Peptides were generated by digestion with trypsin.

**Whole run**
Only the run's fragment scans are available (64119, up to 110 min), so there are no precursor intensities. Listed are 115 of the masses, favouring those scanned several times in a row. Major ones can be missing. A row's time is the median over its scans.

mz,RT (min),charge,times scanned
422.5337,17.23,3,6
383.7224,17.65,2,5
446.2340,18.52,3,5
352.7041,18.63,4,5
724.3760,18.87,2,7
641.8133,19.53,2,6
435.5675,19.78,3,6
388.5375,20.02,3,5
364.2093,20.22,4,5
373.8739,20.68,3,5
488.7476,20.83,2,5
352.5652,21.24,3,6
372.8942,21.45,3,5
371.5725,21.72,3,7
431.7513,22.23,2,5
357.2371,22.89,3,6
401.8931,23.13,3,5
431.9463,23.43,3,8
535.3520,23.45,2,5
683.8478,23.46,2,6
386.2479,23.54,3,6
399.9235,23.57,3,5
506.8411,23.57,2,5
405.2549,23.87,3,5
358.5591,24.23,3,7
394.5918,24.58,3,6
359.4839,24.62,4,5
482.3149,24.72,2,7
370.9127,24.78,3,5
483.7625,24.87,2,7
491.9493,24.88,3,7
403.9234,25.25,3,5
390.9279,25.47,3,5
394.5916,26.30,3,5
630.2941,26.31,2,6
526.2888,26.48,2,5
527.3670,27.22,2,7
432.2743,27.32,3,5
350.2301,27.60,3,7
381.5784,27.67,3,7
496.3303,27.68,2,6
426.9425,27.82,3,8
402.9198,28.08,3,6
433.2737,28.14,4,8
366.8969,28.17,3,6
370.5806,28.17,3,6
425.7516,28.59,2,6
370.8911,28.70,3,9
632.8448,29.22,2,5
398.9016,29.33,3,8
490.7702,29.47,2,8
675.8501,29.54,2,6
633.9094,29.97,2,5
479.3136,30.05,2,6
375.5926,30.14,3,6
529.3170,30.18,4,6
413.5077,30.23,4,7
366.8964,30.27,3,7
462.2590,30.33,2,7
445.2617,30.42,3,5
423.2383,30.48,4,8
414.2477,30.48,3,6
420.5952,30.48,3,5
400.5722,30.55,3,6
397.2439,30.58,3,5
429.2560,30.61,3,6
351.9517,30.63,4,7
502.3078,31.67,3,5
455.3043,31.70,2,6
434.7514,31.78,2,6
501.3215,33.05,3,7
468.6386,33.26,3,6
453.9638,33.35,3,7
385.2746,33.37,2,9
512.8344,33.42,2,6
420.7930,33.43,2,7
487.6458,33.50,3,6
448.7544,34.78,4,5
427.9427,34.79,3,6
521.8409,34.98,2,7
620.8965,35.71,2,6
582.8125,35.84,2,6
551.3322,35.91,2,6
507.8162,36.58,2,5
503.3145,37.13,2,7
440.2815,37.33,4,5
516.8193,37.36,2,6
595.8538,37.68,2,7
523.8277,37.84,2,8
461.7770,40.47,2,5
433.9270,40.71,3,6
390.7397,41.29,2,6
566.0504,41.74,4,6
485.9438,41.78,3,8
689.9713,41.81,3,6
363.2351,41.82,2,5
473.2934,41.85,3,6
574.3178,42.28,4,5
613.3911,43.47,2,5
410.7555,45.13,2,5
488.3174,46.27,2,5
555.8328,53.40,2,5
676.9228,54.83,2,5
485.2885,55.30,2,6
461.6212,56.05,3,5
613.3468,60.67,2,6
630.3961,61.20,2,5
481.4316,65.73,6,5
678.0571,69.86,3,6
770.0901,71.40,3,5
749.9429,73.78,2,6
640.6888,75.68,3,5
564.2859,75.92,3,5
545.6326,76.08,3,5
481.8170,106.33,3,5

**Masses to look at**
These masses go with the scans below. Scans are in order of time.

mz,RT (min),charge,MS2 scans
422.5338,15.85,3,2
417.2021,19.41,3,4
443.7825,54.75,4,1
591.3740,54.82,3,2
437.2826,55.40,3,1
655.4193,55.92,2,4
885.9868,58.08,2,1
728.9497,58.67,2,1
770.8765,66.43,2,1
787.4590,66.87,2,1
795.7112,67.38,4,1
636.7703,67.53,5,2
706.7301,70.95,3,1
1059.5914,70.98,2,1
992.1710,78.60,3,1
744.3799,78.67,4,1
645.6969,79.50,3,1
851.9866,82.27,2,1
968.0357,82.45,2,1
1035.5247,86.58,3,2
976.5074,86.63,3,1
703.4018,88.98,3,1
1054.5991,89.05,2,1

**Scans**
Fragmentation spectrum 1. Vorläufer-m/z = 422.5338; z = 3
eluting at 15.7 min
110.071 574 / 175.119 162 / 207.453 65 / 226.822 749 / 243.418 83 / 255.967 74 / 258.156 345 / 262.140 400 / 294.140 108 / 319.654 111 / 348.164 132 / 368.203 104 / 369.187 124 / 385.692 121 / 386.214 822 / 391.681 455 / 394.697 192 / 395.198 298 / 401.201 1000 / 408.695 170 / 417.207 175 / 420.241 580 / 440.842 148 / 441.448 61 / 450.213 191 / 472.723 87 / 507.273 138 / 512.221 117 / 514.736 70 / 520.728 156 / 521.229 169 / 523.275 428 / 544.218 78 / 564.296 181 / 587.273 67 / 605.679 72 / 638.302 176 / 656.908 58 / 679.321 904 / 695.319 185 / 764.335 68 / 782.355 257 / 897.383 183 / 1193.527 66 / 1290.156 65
Labelled peaks: y1 (175.119) | y3 (450.213) | y4 (587.273) | y4++ (294.140) | b1 (420.241) | b2 (507.273) | b3 (564.296) | b4 (679.321) | b5++ (408.695) | b6++ (472.723) | y2-CH4SO (258.156) | y3-CH4SO (386.214) | y4-CH4SO (523.275) | y4-CH4SO++ (262.140) | y5-CH4SO (638.302) | y6-CH4SO (695.319) | y7-CH4SO (782.355) | precursor-CH4SO+++ (401.201) | imm. H (110.071)
Match: [TMTpro]-DSGDHQM[Oxidation]R (0.99)

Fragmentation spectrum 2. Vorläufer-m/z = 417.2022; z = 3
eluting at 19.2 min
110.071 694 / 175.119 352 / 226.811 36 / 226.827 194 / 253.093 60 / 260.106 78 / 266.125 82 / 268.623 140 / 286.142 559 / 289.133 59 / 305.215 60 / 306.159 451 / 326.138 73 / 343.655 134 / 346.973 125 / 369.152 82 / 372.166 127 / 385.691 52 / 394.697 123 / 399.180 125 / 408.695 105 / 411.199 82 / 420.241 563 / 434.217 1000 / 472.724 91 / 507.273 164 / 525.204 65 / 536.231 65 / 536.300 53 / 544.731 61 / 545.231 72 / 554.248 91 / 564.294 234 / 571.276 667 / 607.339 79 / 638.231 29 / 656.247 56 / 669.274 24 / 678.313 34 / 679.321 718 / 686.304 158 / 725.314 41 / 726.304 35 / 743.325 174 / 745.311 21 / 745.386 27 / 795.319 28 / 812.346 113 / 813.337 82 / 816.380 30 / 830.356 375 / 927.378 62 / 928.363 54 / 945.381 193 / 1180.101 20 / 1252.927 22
Relative to scan 1, the neutral mass is about 15.99 Da lighter. Recurring here: that scan's b1, b2, b3, b4, b5++, b6++ and y1. Shifted by that mass, divided by the ion's charge: that scan's y3 to 434.217, y4 to 571.276, y4++ to 286.142.
Labelled peaks: y1 (175.119) | y2 (306.159) | y3 (434.217) | y4 (571.276) | y4++ (286.142) | y5 (686.304) | y5++ (343.655) | y6 (743.325) | y6++ (372.166) | y7 (830.356) | b1 (420.241) | b2 (507.273) | b3 (564.294) | b4 (679.321) | b5 (816.380) | b5++ (408.695) | b6++ (472.724) | y2-NH3 (289.133) | y4-NH3 (554.248) | y5-NH3 (669.274) | y6-H2O (725.314) | y6-NH3 (726.304) | y7-H2O (812.346) | y7-NH3 (813.337) | a3 (536.300) | precursor-H2O+++ (411.199) | DH internal (253.093) | QM internal (260.106) | HQ internal (266.125) | imm. H (110.071) | intact tag (305.215)
Match: [TMTpro]-DSGDHQMR (0.99)

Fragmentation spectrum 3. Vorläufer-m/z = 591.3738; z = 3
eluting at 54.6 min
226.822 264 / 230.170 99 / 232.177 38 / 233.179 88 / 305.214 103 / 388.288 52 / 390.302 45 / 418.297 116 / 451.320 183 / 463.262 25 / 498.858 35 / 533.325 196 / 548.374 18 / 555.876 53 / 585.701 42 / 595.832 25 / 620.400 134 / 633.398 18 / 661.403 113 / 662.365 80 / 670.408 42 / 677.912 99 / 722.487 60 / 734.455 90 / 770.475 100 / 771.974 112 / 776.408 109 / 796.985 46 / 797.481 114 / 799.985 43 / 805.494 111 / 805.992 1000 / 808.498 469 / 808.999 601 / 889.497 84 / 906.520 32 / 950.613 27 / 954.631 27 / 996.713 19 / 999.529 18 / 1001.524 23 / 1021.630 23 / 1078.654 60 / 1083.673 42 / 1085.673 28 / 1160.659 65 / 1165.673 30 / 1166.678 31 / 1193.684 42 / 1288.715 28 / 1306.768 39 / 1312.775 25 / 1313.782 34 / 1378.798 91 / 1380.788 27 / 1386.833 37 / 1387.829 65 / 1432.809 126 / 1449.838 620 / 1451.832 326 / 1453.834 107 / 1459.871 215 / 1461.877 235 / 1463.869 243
Labelled peaks: y1 (451.320) | y3 (996.713) | y3++ (498.858) | y4++ (555.876) | y5++ (620.400) | y6++ (677.912) | b1 (418.297) | b2 (533.325) | b3 (662.365) | b4 (776.408) | b5 (889.497) | b6++ (661.403) | a1 (390.302) | precursor-NH3+++ (585.701) | intact tag (305.214)
Match: [TMTpro]-LDENLK[TMTpro]K[TMTpro] (0.99)

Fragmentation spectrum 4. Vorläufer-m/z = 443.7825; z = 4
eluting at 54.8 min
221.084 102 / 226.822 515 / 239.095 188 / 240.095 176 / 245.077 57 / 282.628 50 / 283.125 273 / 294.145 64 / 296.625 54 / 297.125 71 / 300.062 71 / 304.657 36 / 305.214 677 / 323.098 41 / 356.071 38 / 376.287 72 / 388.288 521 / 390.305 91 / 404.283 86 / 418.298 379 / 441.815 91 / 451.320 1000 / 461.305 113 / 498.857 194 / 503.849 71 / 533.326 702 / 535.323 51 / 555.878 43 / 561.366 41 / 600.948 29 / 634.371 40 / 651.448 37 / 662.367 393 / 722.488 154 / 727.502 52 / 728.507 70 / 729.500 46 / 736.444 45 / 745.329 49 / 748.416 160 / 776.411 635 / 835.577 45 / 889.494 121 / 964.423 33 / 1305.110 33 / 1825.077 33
The same neutral mass as scan 3, at another charge and at about the same time. Shared peaks include that scan's b1, b2, b3, b4, b5, y1, y3++ and y4++.
Labelled peaks: y1 (451.320) | y3++ (498.857) | y4++ (555.878) | b1 (418.298) | b2 (533.326) | b3 (662.367) | b4 (776.411) | b5 (889.494) | a1 (390.305) | a3 (634.371) | a4 (748.416) | DE internal (245.077) | intact tag (305.214)
Match: [TMTpro]-LDENLK[TMTpro]K[TMTpro] (0.99)

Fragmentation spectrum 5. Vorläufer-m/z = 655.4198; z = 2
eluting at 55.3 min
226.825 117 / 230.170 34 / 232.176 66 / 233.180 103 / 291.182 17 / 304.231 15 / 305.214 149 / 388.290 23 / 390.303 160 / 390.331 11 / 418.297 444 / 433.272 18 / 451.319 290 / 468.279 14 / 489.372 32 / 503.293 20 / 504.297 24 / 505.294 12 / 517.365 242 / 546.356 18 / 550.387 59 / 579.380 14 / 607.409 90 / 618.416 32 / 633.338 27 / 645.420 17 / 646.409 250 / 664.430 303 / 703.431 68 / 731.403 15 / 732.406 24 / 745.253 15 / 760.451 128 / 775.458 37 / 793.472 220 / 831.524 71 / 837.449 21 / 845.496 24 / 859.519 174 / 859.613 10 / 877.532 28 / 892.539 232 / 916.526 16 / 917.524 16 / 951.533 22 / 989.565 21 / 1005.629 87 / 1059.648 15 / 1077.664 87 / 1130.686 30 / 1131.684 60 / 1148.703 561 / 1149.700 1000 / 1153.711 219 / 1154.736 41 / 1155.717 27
Labelled peaks: y1 (451.319) | y2 (550.387) | y3 (607.409) | y4 (664.430) | y5 (793.472) | y6 (892.539) | b1 (418.297) | b2 (517.365) | b3 (646.409) | b4 (703.431) | b5 (760.451) | b6 (859.519) | y5-H2O (775.458) | a1 (390.303) | a2 (489.372) | a3 (618.416) | a6 (831.524) | intact tag (305.214)
Match: [TMTpro]-LVEGGVK[TMTpro] (0.65) / [TMTpro]-IVEGGVK[TMTpro] (0.35)
The sequence fits with Ile and with Leu.

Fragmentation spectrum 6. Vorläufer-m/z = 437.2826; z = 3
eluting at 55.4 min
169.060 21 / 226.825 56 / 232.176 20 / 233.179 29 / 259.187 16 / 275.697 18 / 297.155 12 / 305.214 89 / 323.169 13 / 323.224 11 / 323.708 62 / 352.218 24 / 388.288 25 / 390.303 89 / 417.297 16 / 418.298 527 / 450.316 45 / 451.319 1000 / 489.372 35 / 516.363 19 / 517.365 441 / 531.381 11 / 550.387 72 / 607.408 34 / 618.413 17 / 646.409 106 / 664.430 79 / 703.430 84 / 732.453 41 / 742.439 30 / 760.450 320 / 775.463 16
Labelled peaks: y1 (451.319) | y2 (550.387) | y2++ (275.697) | y3 (607.408) | y4 (664.430) | b1 (418.298) | b2 (517.365) | b3 (646.409) | b4 (703.430) | b5 (760.450) | y5-H2O (775.463) | b5-H2O (742.439) | a1 (390.303) | a2 (489.372) | a3 (618.413) | a5 (732.453) | intact tag (305.214)
Match: [TMTpro]-LVEGGVK[TMTpro] (0.65) / [TMTpro]-IVEGGVK[TMTpro] (0.35)
The sequence fits with Ile and with Leu.

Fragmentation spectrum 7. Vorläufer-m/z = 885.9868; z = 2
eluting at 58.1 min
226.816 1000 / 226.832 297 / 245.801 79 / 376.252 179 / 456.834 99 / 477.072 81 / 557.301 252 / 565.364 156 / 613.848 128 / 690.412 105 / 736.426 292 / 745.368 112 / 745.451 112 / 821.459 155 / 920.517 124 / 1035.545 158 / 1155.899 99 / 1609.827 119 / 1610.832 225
Labelled peaks: y3 (565.364) | y5 (736.426) | b1 (376.252) | b4 (690.412) | b5 (821.459) | b6 (920.517) | b7 (1035.545)
Match: [TMTpro]-ALNSMVDGNGGK[TMTpro] (0.99)

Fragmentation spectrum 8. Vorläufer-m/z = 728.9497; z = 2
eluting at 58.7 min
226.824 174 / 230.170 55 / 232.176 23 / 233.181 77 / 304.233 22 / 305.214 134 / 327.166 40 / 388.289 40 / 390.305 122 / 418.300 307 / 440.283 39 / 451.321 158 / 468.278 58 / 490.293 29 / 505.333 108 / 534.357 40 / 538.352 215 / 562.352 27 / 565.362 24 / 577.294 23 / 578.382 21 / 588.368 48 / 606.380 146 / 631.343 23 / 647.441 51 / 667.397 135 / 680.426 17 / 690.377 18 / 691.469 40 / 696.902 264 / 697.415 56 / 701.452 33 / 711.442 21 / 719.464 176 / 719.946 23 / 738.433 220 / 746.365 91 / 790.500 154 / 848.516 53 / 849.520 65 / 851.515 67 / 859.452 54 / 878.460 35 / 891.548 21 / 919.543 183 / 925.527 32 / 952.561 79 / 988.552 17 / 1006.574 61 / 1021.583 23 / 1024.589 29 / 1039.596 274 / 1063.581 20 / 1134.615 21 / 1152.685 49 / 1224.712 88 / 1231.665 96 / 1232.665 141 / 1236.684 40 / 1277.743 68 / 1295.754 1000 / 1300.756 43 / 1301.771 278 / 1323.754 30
Labelled peaks: y1 (451.321) | y2 (538.352) | y3 (667.397) | y4 (738.433) | y5 (851.515) | y6 (952.561) | y7 (1039.596) | b1 (418.300) | b2 (505.333) | b3 (606.380) | b4 (719.464) | b5 (790.500) | b6 (919.543) | b7 (1006.574) | y7-H2O (1021.583) | b3-H2O (588.368) | b4-H2O (701.452) | a1 (390.305) | a3 (578.382) | a4 (691.469) | a6 (891.548) | precursor-H2O++ (719.946) | intact tag (305.214)
Match: [TMTpro]-ISTIAESK[TMTpro] (0.99)

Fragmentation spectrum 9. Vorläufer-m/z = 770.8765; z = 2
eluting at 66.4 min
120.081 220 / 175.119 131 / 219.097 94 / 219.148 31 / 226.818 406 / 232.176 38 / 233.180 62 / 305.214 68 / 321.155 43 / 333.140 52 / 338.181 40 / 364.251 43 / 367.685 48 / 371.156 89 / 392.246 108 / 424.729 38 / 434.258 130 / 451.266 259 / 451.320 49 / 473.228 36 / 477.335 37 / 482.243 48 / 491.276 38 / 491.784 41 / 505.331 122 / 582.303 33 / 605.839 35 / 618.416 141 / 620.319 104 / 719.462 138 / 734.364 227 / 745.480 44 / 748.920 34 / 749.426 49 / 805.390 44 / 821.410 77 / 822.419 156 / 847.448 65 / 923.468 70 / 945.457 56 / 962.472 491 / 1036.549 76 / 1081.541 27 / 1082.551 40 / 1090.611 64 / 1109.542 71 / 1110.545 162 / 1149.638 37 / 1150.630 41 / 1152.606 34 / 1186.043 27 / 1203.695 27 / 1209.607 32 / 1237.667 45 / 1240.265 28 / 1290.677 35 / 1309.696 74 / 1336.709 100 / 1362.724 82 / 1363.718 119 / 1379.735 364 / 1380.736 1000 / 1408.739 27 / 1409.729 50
Labelled peaks: y2 (219.097) | y4 (333.140) | b1 (434.258) | b2 (491.276) | b3 (620.319) | b4 (734.364) | b5 (847.448) | b6 (962.472) | b7 (1109.542) | a7 (1081.541) | imm. F (120.081) | intact tag (305.214)
Match: [TMTpro]-EGQ[Deamidated]NLDFVGGAE (0.95)

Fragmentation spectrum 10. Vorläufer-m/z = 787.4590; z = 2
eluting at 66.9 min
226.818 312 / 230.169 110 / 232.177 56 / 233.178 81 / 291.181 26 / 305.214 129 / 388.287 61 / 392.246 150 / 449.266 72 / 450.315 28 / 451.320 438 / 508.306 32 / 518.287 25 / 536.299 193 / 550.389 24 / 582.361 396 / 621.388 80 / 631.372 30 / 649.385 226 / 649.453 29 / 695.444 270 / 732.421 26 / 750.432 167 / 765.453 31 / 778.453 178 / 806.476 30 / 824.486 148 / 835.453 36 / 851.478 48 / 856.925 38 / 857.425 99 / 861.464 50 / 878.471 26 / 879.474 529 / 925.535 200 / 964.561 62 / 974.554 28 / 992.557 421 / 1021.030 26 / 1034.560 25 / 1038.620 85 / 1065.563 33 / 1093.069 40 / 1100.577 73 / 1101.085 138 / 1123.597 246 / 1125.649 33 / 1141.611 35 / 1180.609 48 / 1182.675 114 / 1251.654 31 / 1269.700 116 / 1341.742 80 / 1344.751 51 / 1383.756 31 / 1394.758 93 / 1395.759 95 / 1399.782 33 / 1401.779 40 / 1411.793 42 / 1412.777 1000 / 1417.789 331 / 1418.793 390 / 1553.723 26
Labelled peaks: y1 (451.320) | y2 (582.361) | y3 (695.444) | y4 (824.486) | y5 (925.535) | y6 (1038.620) | y7 (1125.649) | y8 (1182.675) | b1 (392.246) | b2 (449.266) | b3 (536.299) | b4 (649.385) | b5 (750.432) | b6 (879.474) | b7 (992.557) | b8 (1123.597) | y4-H2O (806.476) | b3-H2O (518.287) | b4-H2O (631.372) | b5-H2O (732.421) | b6-H2O (861.464) | b7-H2O (974.554) | a3 (508.306) | a4 (621.388) | a6 (851.478) | a7 (964.561) | precursor-H2O++ (778.453) | intact tag (305.214)
Match: [TMTpro]-SGSLTEIMK[TMTpro] (0.99)

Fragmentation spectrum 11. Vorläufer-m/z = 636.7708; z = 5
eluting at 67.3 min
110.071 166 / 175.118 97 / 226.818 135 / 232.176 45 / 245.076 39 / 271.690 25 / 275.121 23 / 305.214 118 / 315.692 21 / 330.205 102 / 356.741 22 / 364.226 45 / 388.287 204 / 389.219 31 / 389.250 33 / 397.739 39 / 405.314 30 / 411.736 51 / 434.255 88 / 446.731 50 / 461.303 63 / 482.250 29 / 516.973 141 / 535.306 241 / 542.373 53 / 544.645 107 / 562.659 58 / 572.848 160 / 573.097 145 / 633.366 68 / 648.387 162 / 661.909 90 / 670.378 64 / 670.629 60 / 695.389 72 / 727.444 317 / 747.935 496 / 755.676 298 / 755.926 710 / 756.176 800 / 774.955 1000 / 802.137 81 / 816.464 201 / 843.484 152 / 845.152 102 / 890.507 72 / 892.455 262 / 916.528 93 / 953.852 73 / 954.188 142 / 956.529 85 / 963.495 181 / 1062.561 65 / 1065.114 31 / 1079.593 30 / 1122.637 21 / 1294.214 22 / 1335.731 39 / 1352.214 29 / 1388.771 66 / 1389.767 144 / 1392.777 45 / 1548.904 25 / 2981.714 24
Labelled peaks: y1 (175.118) | y3 (389.250) | y6 (727.444) | y6++ (364.226) | y7 (890.507) | y8++ (661.909) | y10 (1548.904) | y10++ (774.955) | y10+++ (516.973) | y11++ (843.484) | y11+++ (562.659) | b1 (434.255) | b2 (535.306) | b3 (648.387) | b5 (892.455) | b6 (963.495) | b7 (1062.561) | b8++ (747.935) | b9++ (816.464) | b9+++ (544.645) | precursor-NH3^5 (633.366) | ED internal (245.076) | imm. H (110.071) | intact tag (305.214)
Match: [TMTpro]-ETLEDAVK[TMTpro]HPEK[TMTpro]YPQLTIR (0.99)

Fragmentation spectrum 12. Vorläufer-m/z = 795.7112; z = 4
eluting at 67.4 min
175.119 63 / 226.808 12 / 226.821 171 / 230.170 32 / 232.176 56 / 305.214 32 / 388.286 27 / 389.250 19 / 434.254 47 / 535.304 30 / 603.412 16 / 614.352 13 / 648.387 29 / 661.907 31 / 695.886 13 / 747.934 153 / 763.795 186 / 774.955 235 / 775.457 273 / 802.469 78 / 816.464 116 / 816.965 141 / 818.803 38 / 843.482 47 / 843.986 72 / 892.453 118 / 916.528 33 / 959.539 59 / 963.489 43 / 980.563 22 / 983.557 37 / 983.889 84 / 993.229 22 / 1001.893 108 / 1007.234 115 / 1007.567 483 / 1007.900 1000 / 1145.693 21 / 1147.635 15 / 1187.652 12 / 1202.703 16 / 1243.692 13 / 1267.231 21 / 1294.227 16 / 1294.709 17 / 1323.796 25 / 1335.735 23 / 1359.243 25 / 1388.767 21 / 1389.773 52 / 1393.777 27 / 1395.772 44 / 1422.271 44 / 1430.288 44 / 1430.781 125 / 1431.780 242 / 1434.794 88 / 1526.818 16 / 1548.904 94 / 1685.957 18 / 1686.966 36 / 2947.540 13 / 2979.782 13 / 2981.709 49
The same neutral mass as scan 11, in a different charge state and at about the same time. Shared peaks include that scan's b8++, b9++, y1, y3, y8++, y10, y10++ and y11++.
Labelled peaks: y1 (175.119) | y3 (389.250) | y8++ (661.907) | y10 (1548.904) | y10++ (774.955) | y11 (1685.957) | y11++ (843.482) | b1 (434.254) | b2 (535.304) | b3 (648.387) | b5 (892.453) | b6 (963.489) | b8++ (747.934) | b9++ (816.464) | AVK[TMTpro] internal (603.412) | intact tag (305.214) | y10++ M+1 (775.457) | b9++ M+1 (816.965) | y11++ M+1 (843.986) | y11 M+1 (1686.966)
Match: [TMTpro]-ETLEDAVK[TMTpro]HPEK[TMTpro]YPQLTIR (0.99)

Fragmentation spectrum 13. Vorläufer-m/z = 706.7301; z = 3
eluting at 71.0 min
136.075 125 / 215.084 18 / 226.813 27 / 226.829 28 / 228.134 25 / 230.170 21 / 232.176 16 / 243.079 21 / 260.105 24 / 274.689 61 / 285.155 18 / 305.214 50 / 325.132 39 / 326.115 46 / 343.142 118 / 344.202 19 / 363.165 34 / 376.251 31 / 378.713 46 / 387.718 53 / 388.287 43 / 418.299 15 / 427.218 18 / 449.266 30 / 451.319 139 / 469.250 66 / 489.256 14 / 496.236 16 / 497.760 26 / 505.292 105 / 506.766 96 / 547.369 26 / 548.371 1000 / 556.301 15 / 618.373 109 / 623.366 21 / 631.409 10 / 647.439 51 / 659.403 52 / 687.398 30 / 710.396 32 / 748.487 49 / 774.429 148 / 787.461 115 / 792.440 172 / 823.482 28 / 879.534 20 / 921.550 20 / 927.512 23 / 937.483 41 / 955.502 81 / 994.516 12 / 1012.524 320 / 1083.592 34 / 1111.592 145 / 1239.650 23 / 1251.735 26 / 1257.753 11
Labelled peaks: y1 (451.319) | y2 (548.371) | y2++ (274.689) | y3 (647.439) | y4 (748.487) | y5 (879.534) | b1 (376.251) | b2 (505.292) | b3 (618.373) | b5 (792.440) | b6 (955.502) | b7 (1012.524) | b8 (1111.592) | b9 (1239.650) | b4-H2O (687.398) | b5-H2O (774.429) | b7-H2O (994.516) | a6 (927.512) | a8 (1083.592) | VQ internal (228.134) | QM internal (260.105) | GVQ internal (285.155) | imm. Y (136.075) | intact tag (305.214)
Match: [TMTpro]-AEISSYGVQMTVPK[TMTpro] (0.99)

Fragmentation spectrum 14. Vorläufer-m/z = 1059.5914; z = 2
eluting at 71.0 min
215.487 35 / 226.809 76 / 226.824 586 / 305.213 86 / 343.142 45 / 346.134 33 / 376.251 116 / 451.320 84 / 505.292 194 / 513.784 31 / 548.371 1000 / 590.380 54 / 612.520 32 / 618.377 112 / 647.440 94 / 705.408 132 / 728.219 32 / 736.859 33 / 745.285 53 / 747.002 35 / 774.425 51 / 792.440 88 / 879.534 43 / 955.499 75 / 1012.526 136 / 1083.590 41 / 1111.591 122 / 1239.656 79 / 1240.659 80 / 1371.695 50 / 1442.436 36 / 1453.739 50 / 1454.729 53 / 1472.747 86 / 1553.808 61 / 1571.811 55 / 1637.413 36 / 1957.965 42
Same neutral mass as scan 13, in a different charge state and at about the same time. Recurring here: scan 13's b6, b7, b8, b9, y1, y2, y3 and y5.
Labelled peaks: y1 (451.320) | y2 (548.371) | y3 (647.440) | y5 (879.534) | b1 (376.251) | b2 (505.292) | b3 (618.377) | b4 (705.408) | b5 (792.440) | b6 (955.499) | b7 (1012.526) | b8 (1111.591) | b9 (1239.656) | b5-H2O (774.425) | b11-H2O (1453.739) | a3 (590.380) | intact tag (305.213) | b9 M+1 (1240.659)
Match: [TMTpro]-AEISSYGVQMTVPK[TMTpro] (0.99)

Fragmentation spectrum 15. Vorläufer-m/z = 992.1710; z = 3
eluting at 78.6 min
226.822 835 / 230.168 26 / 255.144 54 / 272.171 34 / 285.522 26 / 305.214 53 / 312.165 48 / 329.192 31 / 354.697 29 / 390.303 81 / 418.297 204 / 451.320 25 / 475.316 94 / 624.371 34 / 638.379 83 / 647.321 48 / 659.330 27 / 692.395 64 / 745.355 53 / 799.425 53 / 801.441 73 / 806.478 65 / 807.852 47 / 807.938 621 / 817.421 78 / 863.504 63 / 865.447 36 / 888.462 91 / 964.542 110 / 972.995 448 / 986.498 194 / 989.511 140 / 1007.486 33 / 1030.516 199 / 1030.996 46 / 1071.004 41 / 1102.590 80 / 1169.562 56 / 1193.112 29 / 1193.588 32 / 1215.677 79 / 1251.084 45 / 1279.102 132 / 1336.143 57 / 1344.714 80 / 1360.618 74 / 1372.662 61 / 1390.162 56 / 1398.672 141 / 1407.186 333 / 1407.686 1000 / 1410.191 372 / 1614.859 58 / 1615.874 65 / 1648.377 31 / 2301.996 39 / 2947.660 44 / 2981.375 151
Labelled peaks: y2 (272.171) | y3 (329.192) | y6 (647.321) | y8 (817.421) | y9 (888.462) | y10 (989.511) | y11 (1102.590) | y12 (1215.677) | y13 (1344.714) | y15 (1614.859) | y15++ (807.938) | y16++ (865.447) | y18++ (972.995) | y23++ (1279.102) | b1 (418.297) | b2 (475.316) | b3 (638.379) | b4 (801.441) | b6 (1030.516) | b9 (1360.618) | b19++ (1193.112) | y2-NH3 (255.144) | y3-NH3 (312.165) | y15-NH3++ (799.425) | b16-NH3++ (1071.004) | a1 (390.303) | precursor-NH3+++ (986.498) | intact tag (305.214) | y15 M+1 (1615.874)
Match: [TMTpro]-LGYYNDTNDNRELLTAGLGFNGPR (0.99)

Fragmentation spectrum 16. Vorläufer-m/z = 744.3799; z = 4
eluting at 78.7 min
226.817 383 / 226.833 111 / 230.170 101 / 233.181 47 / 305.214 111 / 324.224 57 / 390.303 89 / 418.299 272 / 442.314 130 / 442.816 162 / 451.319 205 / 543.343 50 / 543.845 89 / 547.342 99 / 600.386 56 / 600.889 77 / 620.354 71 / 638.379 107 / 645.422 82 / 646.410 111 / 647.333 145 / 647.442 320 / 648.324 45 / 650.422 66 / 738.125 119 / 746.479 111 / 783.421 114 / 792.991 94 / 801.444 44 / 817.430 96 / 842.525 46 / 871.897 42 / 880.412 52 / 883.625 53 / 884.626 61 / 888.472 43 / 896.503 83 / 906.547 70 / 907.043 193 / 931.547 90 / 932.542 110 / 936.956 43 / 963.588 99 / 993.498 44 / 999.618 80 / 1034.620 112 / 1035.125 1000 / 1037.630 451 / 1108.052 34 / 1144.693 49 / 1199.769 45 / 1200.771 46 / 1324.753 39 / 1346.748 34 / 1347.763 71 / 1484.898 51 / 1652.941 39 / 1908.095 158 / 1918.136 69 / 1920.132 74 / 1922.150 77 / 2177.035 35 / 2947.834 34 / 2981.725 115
Same neutral mass as scan 15, in a different charge state and at about the same time. Shared peaks include that scan's b1, b3, b4, y6, y8 and y9.
Labelled peaks: y6 (647.333) | y8 (817.430) | y9 (888.472) | b1 (418.299) | b3 (638.379) | b4 (801.444) | b12++ (880.412) | b13++ (936.956) | b14++ (993.498) | b17++ (1108.052) | b12-NH3++ (871.897) | a1 (390.303) | intact tag (305.214)
Match: [TMTpro]-LGYYNDTNDNRELLTAGLGFNGPR (0.90)
Likely co-fragmented peptide: [TMTpro]-VTDYLQM[Oxidation]GQEVPVK[TMTpro] (3+, m/z 744.41): y1 (451.319) | b3 (620.354) | y3 (647.442) | b4 (783.421) | b5 (896.503)

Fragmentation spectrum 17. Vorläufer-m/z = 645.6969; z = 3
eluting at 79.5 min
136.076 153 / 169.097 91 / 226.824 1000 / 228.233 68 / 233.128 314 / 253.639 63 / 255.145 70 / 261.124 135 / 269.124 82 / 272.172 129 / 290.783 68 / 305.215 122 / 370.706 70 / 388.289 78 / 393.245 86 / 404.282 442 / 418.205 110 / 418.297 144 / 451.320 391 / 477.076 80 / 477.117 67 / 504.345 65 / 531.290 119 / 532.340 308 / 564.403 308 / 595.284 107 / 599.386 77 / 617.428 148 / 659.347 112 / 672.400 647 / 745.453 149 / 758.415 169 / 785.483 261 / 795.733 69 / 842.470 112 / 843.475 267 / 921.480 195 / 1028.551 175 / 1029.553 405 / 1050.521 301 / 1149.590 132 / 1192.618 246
Labelled peaks: y3 (418.205) | y4 (531.290) | y5 (659.347) | y6 (758.415) | y7 (921.480) | y8 (1050.521) | y9 (1149.590) | b1 (404.282) | b4 (672.400) | b5 (785.483) | y6-H2O++ (370.706) | PGN internal (269.124) | imm. Y (136.076) | intact tag (305.215)
Match: [TMTpro]-VPGNLVEYVQIQDR picked at isotope +1 (0.99)

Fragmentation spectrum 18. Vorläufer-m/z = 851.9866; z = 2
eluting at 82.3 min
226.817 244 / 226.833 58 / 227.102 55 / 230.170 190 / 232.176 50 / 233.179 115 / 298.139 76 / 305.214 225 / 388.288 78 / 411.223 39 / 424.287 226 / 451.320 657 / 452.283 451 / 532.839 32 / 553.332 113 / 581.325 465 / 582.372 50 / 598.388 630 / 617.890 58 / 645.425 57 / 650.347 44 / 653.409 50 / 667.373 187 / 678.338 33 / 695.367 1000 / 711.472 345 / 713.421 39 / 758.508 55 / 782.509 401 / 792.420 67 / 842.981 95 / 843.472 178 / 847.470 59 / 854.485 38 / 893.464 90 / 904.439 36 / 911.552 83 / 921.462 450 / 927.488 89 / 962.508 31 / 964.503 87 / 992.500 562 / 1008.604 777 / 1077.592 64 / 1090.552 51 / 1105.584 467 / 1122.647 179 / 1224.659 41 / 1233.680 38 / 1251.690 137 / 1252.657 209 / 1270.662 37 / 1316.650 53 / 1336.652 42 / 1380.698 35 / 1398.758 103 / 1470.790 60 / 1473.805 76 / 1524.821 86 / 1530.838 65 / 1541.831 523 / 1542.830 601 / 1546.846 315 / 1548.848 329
Labelled peaks: y1 (451.320) | y2 (598.388) | y3 (711.472) | y4 (782.509) | y5 (911.552) | y6 (1008.604) | y7 (1122.647) | y8 (1251.690) | b1 (452.283) | b2 (581.325) | b3 (695.367) | b4 (792.420) | b5 (921.462) | b6 (992.500) | b7 (1105.584) | b8 (1252.657) | y8-H2O (1233.680) | b3-NH3 (678.338) | b5-NH3 (904.439) | a1 (424.287) | a2 (553.332) | a3 (667.373) | a5 (893.464) | a6 (964.503) | a7 (1077.592) | a8 (1224.659) | precursor-H2O++ (842.981) | precursor-NH3++ (843.472) | PE internal (227.102) | PEA internal (298.139) | PEAL internal (411.223) | intact tag (305.214)
Match: [TMTpro]-FENPEALFK[TMTpro] (0.99)

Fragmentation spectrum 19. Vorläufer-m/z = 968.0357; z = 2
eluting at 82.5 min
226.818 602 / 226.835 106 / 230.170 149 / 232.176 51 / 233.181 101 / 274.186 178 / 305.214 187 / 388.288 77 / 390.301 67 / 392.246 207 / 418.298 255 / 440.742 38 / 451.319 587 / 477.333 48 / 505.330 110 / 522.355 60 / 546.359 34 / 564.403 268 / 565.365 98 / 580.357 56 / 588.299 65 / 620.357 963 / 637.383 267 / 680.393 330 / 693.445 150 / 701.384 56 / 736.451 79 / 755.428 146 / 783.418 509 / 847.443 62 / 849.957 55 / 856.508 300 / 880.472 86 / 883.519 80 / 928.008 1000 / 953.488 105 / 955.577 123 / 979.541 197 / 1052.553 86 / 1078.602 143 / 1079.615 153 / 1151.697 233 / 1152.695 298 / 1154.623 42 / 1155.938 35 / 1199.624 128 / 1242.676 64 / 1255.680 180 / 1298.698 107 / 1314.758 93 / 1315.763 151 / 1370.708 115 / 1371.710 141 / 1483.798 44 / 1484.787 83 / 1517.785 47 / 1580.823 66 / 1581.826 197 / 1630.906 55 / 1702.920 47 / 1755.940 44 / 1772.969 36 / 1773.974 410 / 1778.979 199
Labelled peaks: y1 (451.319) | y2 (580.357) | y3 (637.383) | y4 (736.451) | y5 (883.519) | y9 (1255.680) | y10 (1370.708) | y11 (1517.785) | b1 (418.298) | b2 (565.365) | b3 (680.393) | b6 (953.488) | b7 (1052.553) | b8 (1199.624) | b9 (1298.698) | y3-NH3 (620.357) | a1 (390.301) | intact tag (305.214) | y10 M+1 (1371.710)
Match: [TMTpro]-LFN[Deamidated]GSEVFVGEK[TMTpro] (0.99)

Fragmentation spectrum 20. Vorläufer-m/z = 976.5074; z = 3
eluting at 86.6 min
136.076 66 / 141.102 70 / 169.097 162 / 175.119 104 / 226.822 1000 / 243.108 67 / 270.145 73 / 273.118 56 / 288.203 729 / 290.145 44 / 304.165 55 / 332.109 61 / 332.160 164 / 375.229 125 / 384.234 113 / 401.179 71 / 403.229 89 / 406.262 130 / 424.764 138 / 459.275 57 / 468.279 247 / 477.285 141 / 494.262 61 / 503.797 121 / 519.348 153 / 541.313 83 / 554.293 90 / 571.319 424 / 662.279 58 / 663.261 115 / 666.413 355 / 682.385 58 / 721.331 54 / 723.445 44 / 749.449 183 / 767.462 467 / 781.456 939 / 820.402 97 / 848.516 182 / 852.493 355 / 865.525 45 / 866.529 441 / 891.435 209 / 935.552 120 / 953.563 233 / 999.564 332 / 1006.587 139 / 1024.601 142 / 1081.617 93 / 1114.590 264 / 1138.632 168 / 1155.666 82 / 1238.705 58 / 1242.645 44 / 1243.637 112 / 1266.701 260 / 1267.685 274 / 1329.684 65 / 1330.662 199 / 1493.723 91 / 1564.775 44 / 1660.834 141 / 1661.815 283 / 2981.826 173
Labelled peaks: y1 (175.119) | y2 (288.203) | y3 (403.229) | y5 (571.319) | y7 (781.456) | y8 (852.493) | y9 (999.564) | y10 (1114.590) | y11 (1243.637) | y12 (1330.662) | y13 (1493.723) | y14 (1564.775) | y15 (1661.815) | b1 (406.262) | b2 (519.348) | b3 (666.413) | b4 (767.462) | b5 (866.529) | b6 (953.563) | b7 (1024.601) | b8 (1081.617) | b9 (1138.632) | b10 (1266.701) | y5-NH3 (554.293) | b4-H2O (749.449) | b5-H2O (848.516) | b6-H2O (935.552) | b7-H2O (1006.587) | a10 (1238.705) | PA-CO internal (141.102) | PA internal (169.097) | GGQ internal (243.108) | SAGG internal (273.118) | SQ[Deamidated]D internal (332.109) | PAY internal (332.160) | PLPAD internal (494.262) | PAYSQ[Deamidated]D internal (663.261) | imm. Y (136.076)
Match: [TMTpro]-TLFTVSAGGQPAYSQ[Deamidated]DFAPLPADIR (0.95)

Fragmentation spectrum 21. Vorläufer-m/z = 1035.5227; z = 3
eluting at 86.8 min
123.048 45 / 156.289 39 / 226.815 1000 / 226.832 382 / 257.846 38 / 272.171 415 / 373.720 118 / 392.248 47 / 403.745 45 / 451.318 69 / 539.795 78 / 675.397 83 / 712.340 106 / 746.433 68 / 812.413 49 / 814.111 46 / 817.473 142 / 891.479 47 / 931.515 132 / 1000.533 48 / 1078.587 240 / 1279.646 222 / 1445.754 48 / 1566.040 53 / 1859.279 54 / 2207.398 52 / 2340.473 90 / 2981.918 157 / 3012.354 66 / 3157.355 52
Labelled peaks: y2 (272.171) | y6 (712.340) | y12 (1279.646) | b4 (675.397) | b5 (746.433) | b6 (817.473) | b7 (931.515) | b8 (1078.587)
Match: [TMTpro]-AGIEAANFPFC[Carbamidomethyl]TIEPNTGVVPMPDPR (0.90)

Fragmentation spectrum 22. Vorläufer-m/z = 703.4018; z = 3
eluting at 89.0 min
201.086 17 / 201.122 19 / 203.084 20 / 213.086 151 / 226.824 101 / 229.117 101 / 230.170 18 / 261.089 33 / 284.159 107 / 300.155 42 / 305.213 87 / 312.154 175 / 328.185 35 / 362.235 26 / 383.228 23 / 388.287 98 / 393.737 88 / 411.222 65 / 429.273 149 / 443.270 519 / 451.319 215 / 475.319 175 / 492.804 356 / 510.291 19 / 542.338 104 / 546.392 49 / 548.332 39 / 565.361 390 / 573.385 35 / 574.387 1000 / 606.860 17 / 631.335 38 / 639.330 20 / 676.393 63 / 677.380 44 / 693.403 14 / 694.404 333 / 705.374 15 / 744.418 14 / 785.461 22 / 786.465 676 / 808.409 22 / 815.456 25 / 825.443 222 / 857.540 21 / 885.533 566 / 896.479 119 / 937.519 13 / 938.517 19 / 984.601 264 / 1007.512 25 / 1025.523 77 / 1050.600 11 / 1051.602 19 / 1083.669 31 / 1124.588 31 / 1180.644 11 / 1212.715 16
Labelled peaks: y1 (451.319) | y2 (565.361) | y3 (694.404) | y4 (825.443) | y5 (896.479) | y6 (1025.523) | y7 (1124.588) | b1 (362.235) | b2 (475.319) | b3 (574.387) | b5 (786.465) | b6 (885.533) | b7 (984.601) | b8 (1083.669) | b9 (1212.715) | y2-NH3 (548.332) | y3-H2O (676.393) | y3-NH3 (677.380) | y4-NH3 (808.409) | y6-H2O (1007.512) | a3 (546.392) | a6 (857.540) | EA internal (201.086) | VE-CO internal (201.122) | AM internal (203.084) | PD internal (213.086) | VE internal (229.117) | ME internal (261.089) | VEA internal (300.155) | VPD internal (312.154) | VVE internal (328.185) | VPDV internal (411.222) | PDVVV internal (510.291) | PDVVVE internal (639.330) | intact tag (305.213)
Match: [TMTpro]-GLVPDVVVEAMENK[TMTpro] (0.99)

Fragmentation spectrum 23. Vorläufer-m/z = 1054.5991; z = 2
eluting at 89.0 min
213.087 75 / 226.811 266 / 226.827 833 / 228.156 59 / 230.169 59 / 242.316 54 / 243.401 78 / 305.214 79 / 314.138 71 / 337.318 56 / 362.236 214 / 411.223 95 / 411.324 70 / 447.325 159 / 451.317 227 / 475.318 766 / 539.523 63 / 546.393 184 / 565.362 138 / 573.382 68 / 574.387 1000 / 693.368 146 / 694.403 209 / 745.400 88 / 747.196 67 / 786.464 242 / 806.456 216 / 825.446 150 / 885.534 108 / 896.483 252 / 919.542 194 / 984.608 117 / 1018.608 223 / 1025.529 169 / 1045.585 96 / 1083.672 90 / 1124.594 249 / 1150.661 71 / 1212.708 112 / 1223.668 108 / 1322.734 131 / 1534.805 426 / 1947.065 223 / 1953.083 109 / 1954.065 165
The same neutral mass as scan 22, in a different charge state and at about the same time. Shared peaks include scan 22's b9, y1, y2, y3, y4, y5, y6 and y7.
Labelled peaks: y1 (451.317) | y2 (565.362) | y3 (694.403) | y4 (825.446) | y5 (896.483) | y6 (1025.529) | y7 (1124.594) | y8 (1223.668) | y9 (1322.734) | y11 (1534.805) | b1 (362.236) | b2 (475.318) | b3 (574.387) | b5 (786.464) | b6 (885.534) | b7 (984.608) | b8 (1083.672) | b9 (1212.708) | a2 (447.325) | a3 (546.393) | precursor-H2O++ (1045.585) | PD internal (213.087) | VPDV internal (411.223) | intact tag (305.214)
Match: [TMTpro]-GLVPDVVVEAMENK[TMTpro] (0.99)

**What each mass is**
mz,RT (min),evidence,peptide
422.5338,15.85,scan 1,[TMTpro]-DSGDHQM[Oxidation]R
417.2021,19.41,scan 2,[TMTpro]-DSGDHQMR
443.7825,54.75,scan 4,[TMTpro]-LDENLK[TMTpro]K[TMTpro]
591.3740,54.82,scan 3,[TMTpro]-LDENLK[TMTpro]K[TMTpro]
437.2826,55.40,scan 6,[TMTpro]-LVEGGVK[TMTpro] (I or L uncertain)
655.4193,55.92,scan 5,[TMTpro]-LVEGGVK[TMTpro] (I or L uncertain)
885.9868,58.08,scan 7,[TMTpro]-ALNSMVDGNGGK[TMTpro]
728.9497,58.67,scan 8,[TMTpro]-ISTIAESK[TMTpro]
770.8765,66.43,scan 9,[TMTpro]-EGQ[Deamidated]NLDFVGGAE
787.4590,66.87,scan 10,[TMTpro]-SGSLTEIMK[TMTpro]
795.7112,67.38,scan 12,[TMTpro]-ETLEDAVK[TMTpro]HPEK[TMTpro]YPQLTIR
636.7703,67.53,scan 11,[TMTpro]-ETLEDAVK[TMTpro]HPEK[TMTpro]YPQLTIR
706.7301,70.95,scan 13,[TMTpro]-AEISSYGVQMTVPK[TMTpro]
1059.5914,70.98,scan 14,[TMTpro]-AEISSYGVQMTVPK[TMTpro]
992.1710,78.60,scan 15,[TMTpro]-LGYYNDTNDNRELLTAGLGFNGPR
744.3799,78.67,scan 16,[TMTpro]-LGYYNDTNDNRELLTAGLGFNGPR
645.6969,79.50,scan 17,[TMTpro]-VPGNLVEYVQIQDR picked at isotope +1
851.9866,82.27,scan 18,[TMTpro]-FENPEALFK[TMTpro]
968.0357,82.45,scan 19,[TMTpro]-LFN[Deamidated]GSEVFVGEK[TMTpro]
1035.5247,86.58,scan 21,[TMTpro]-AGIEAANFPFC[Carbamidomethyl]TIEPNTGVVPMPDPR
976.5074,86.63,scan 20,[TMTpro]-TLFTVSAGGQPAYSQ[Deamidated]DFAPLPADIR
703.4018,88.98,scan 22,[TMTpro]-GLVPDVVVEAMENK[TMTpro]
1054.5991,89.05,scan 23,[TMTpro]-GLVPDVVVEAMENK[TMTpro]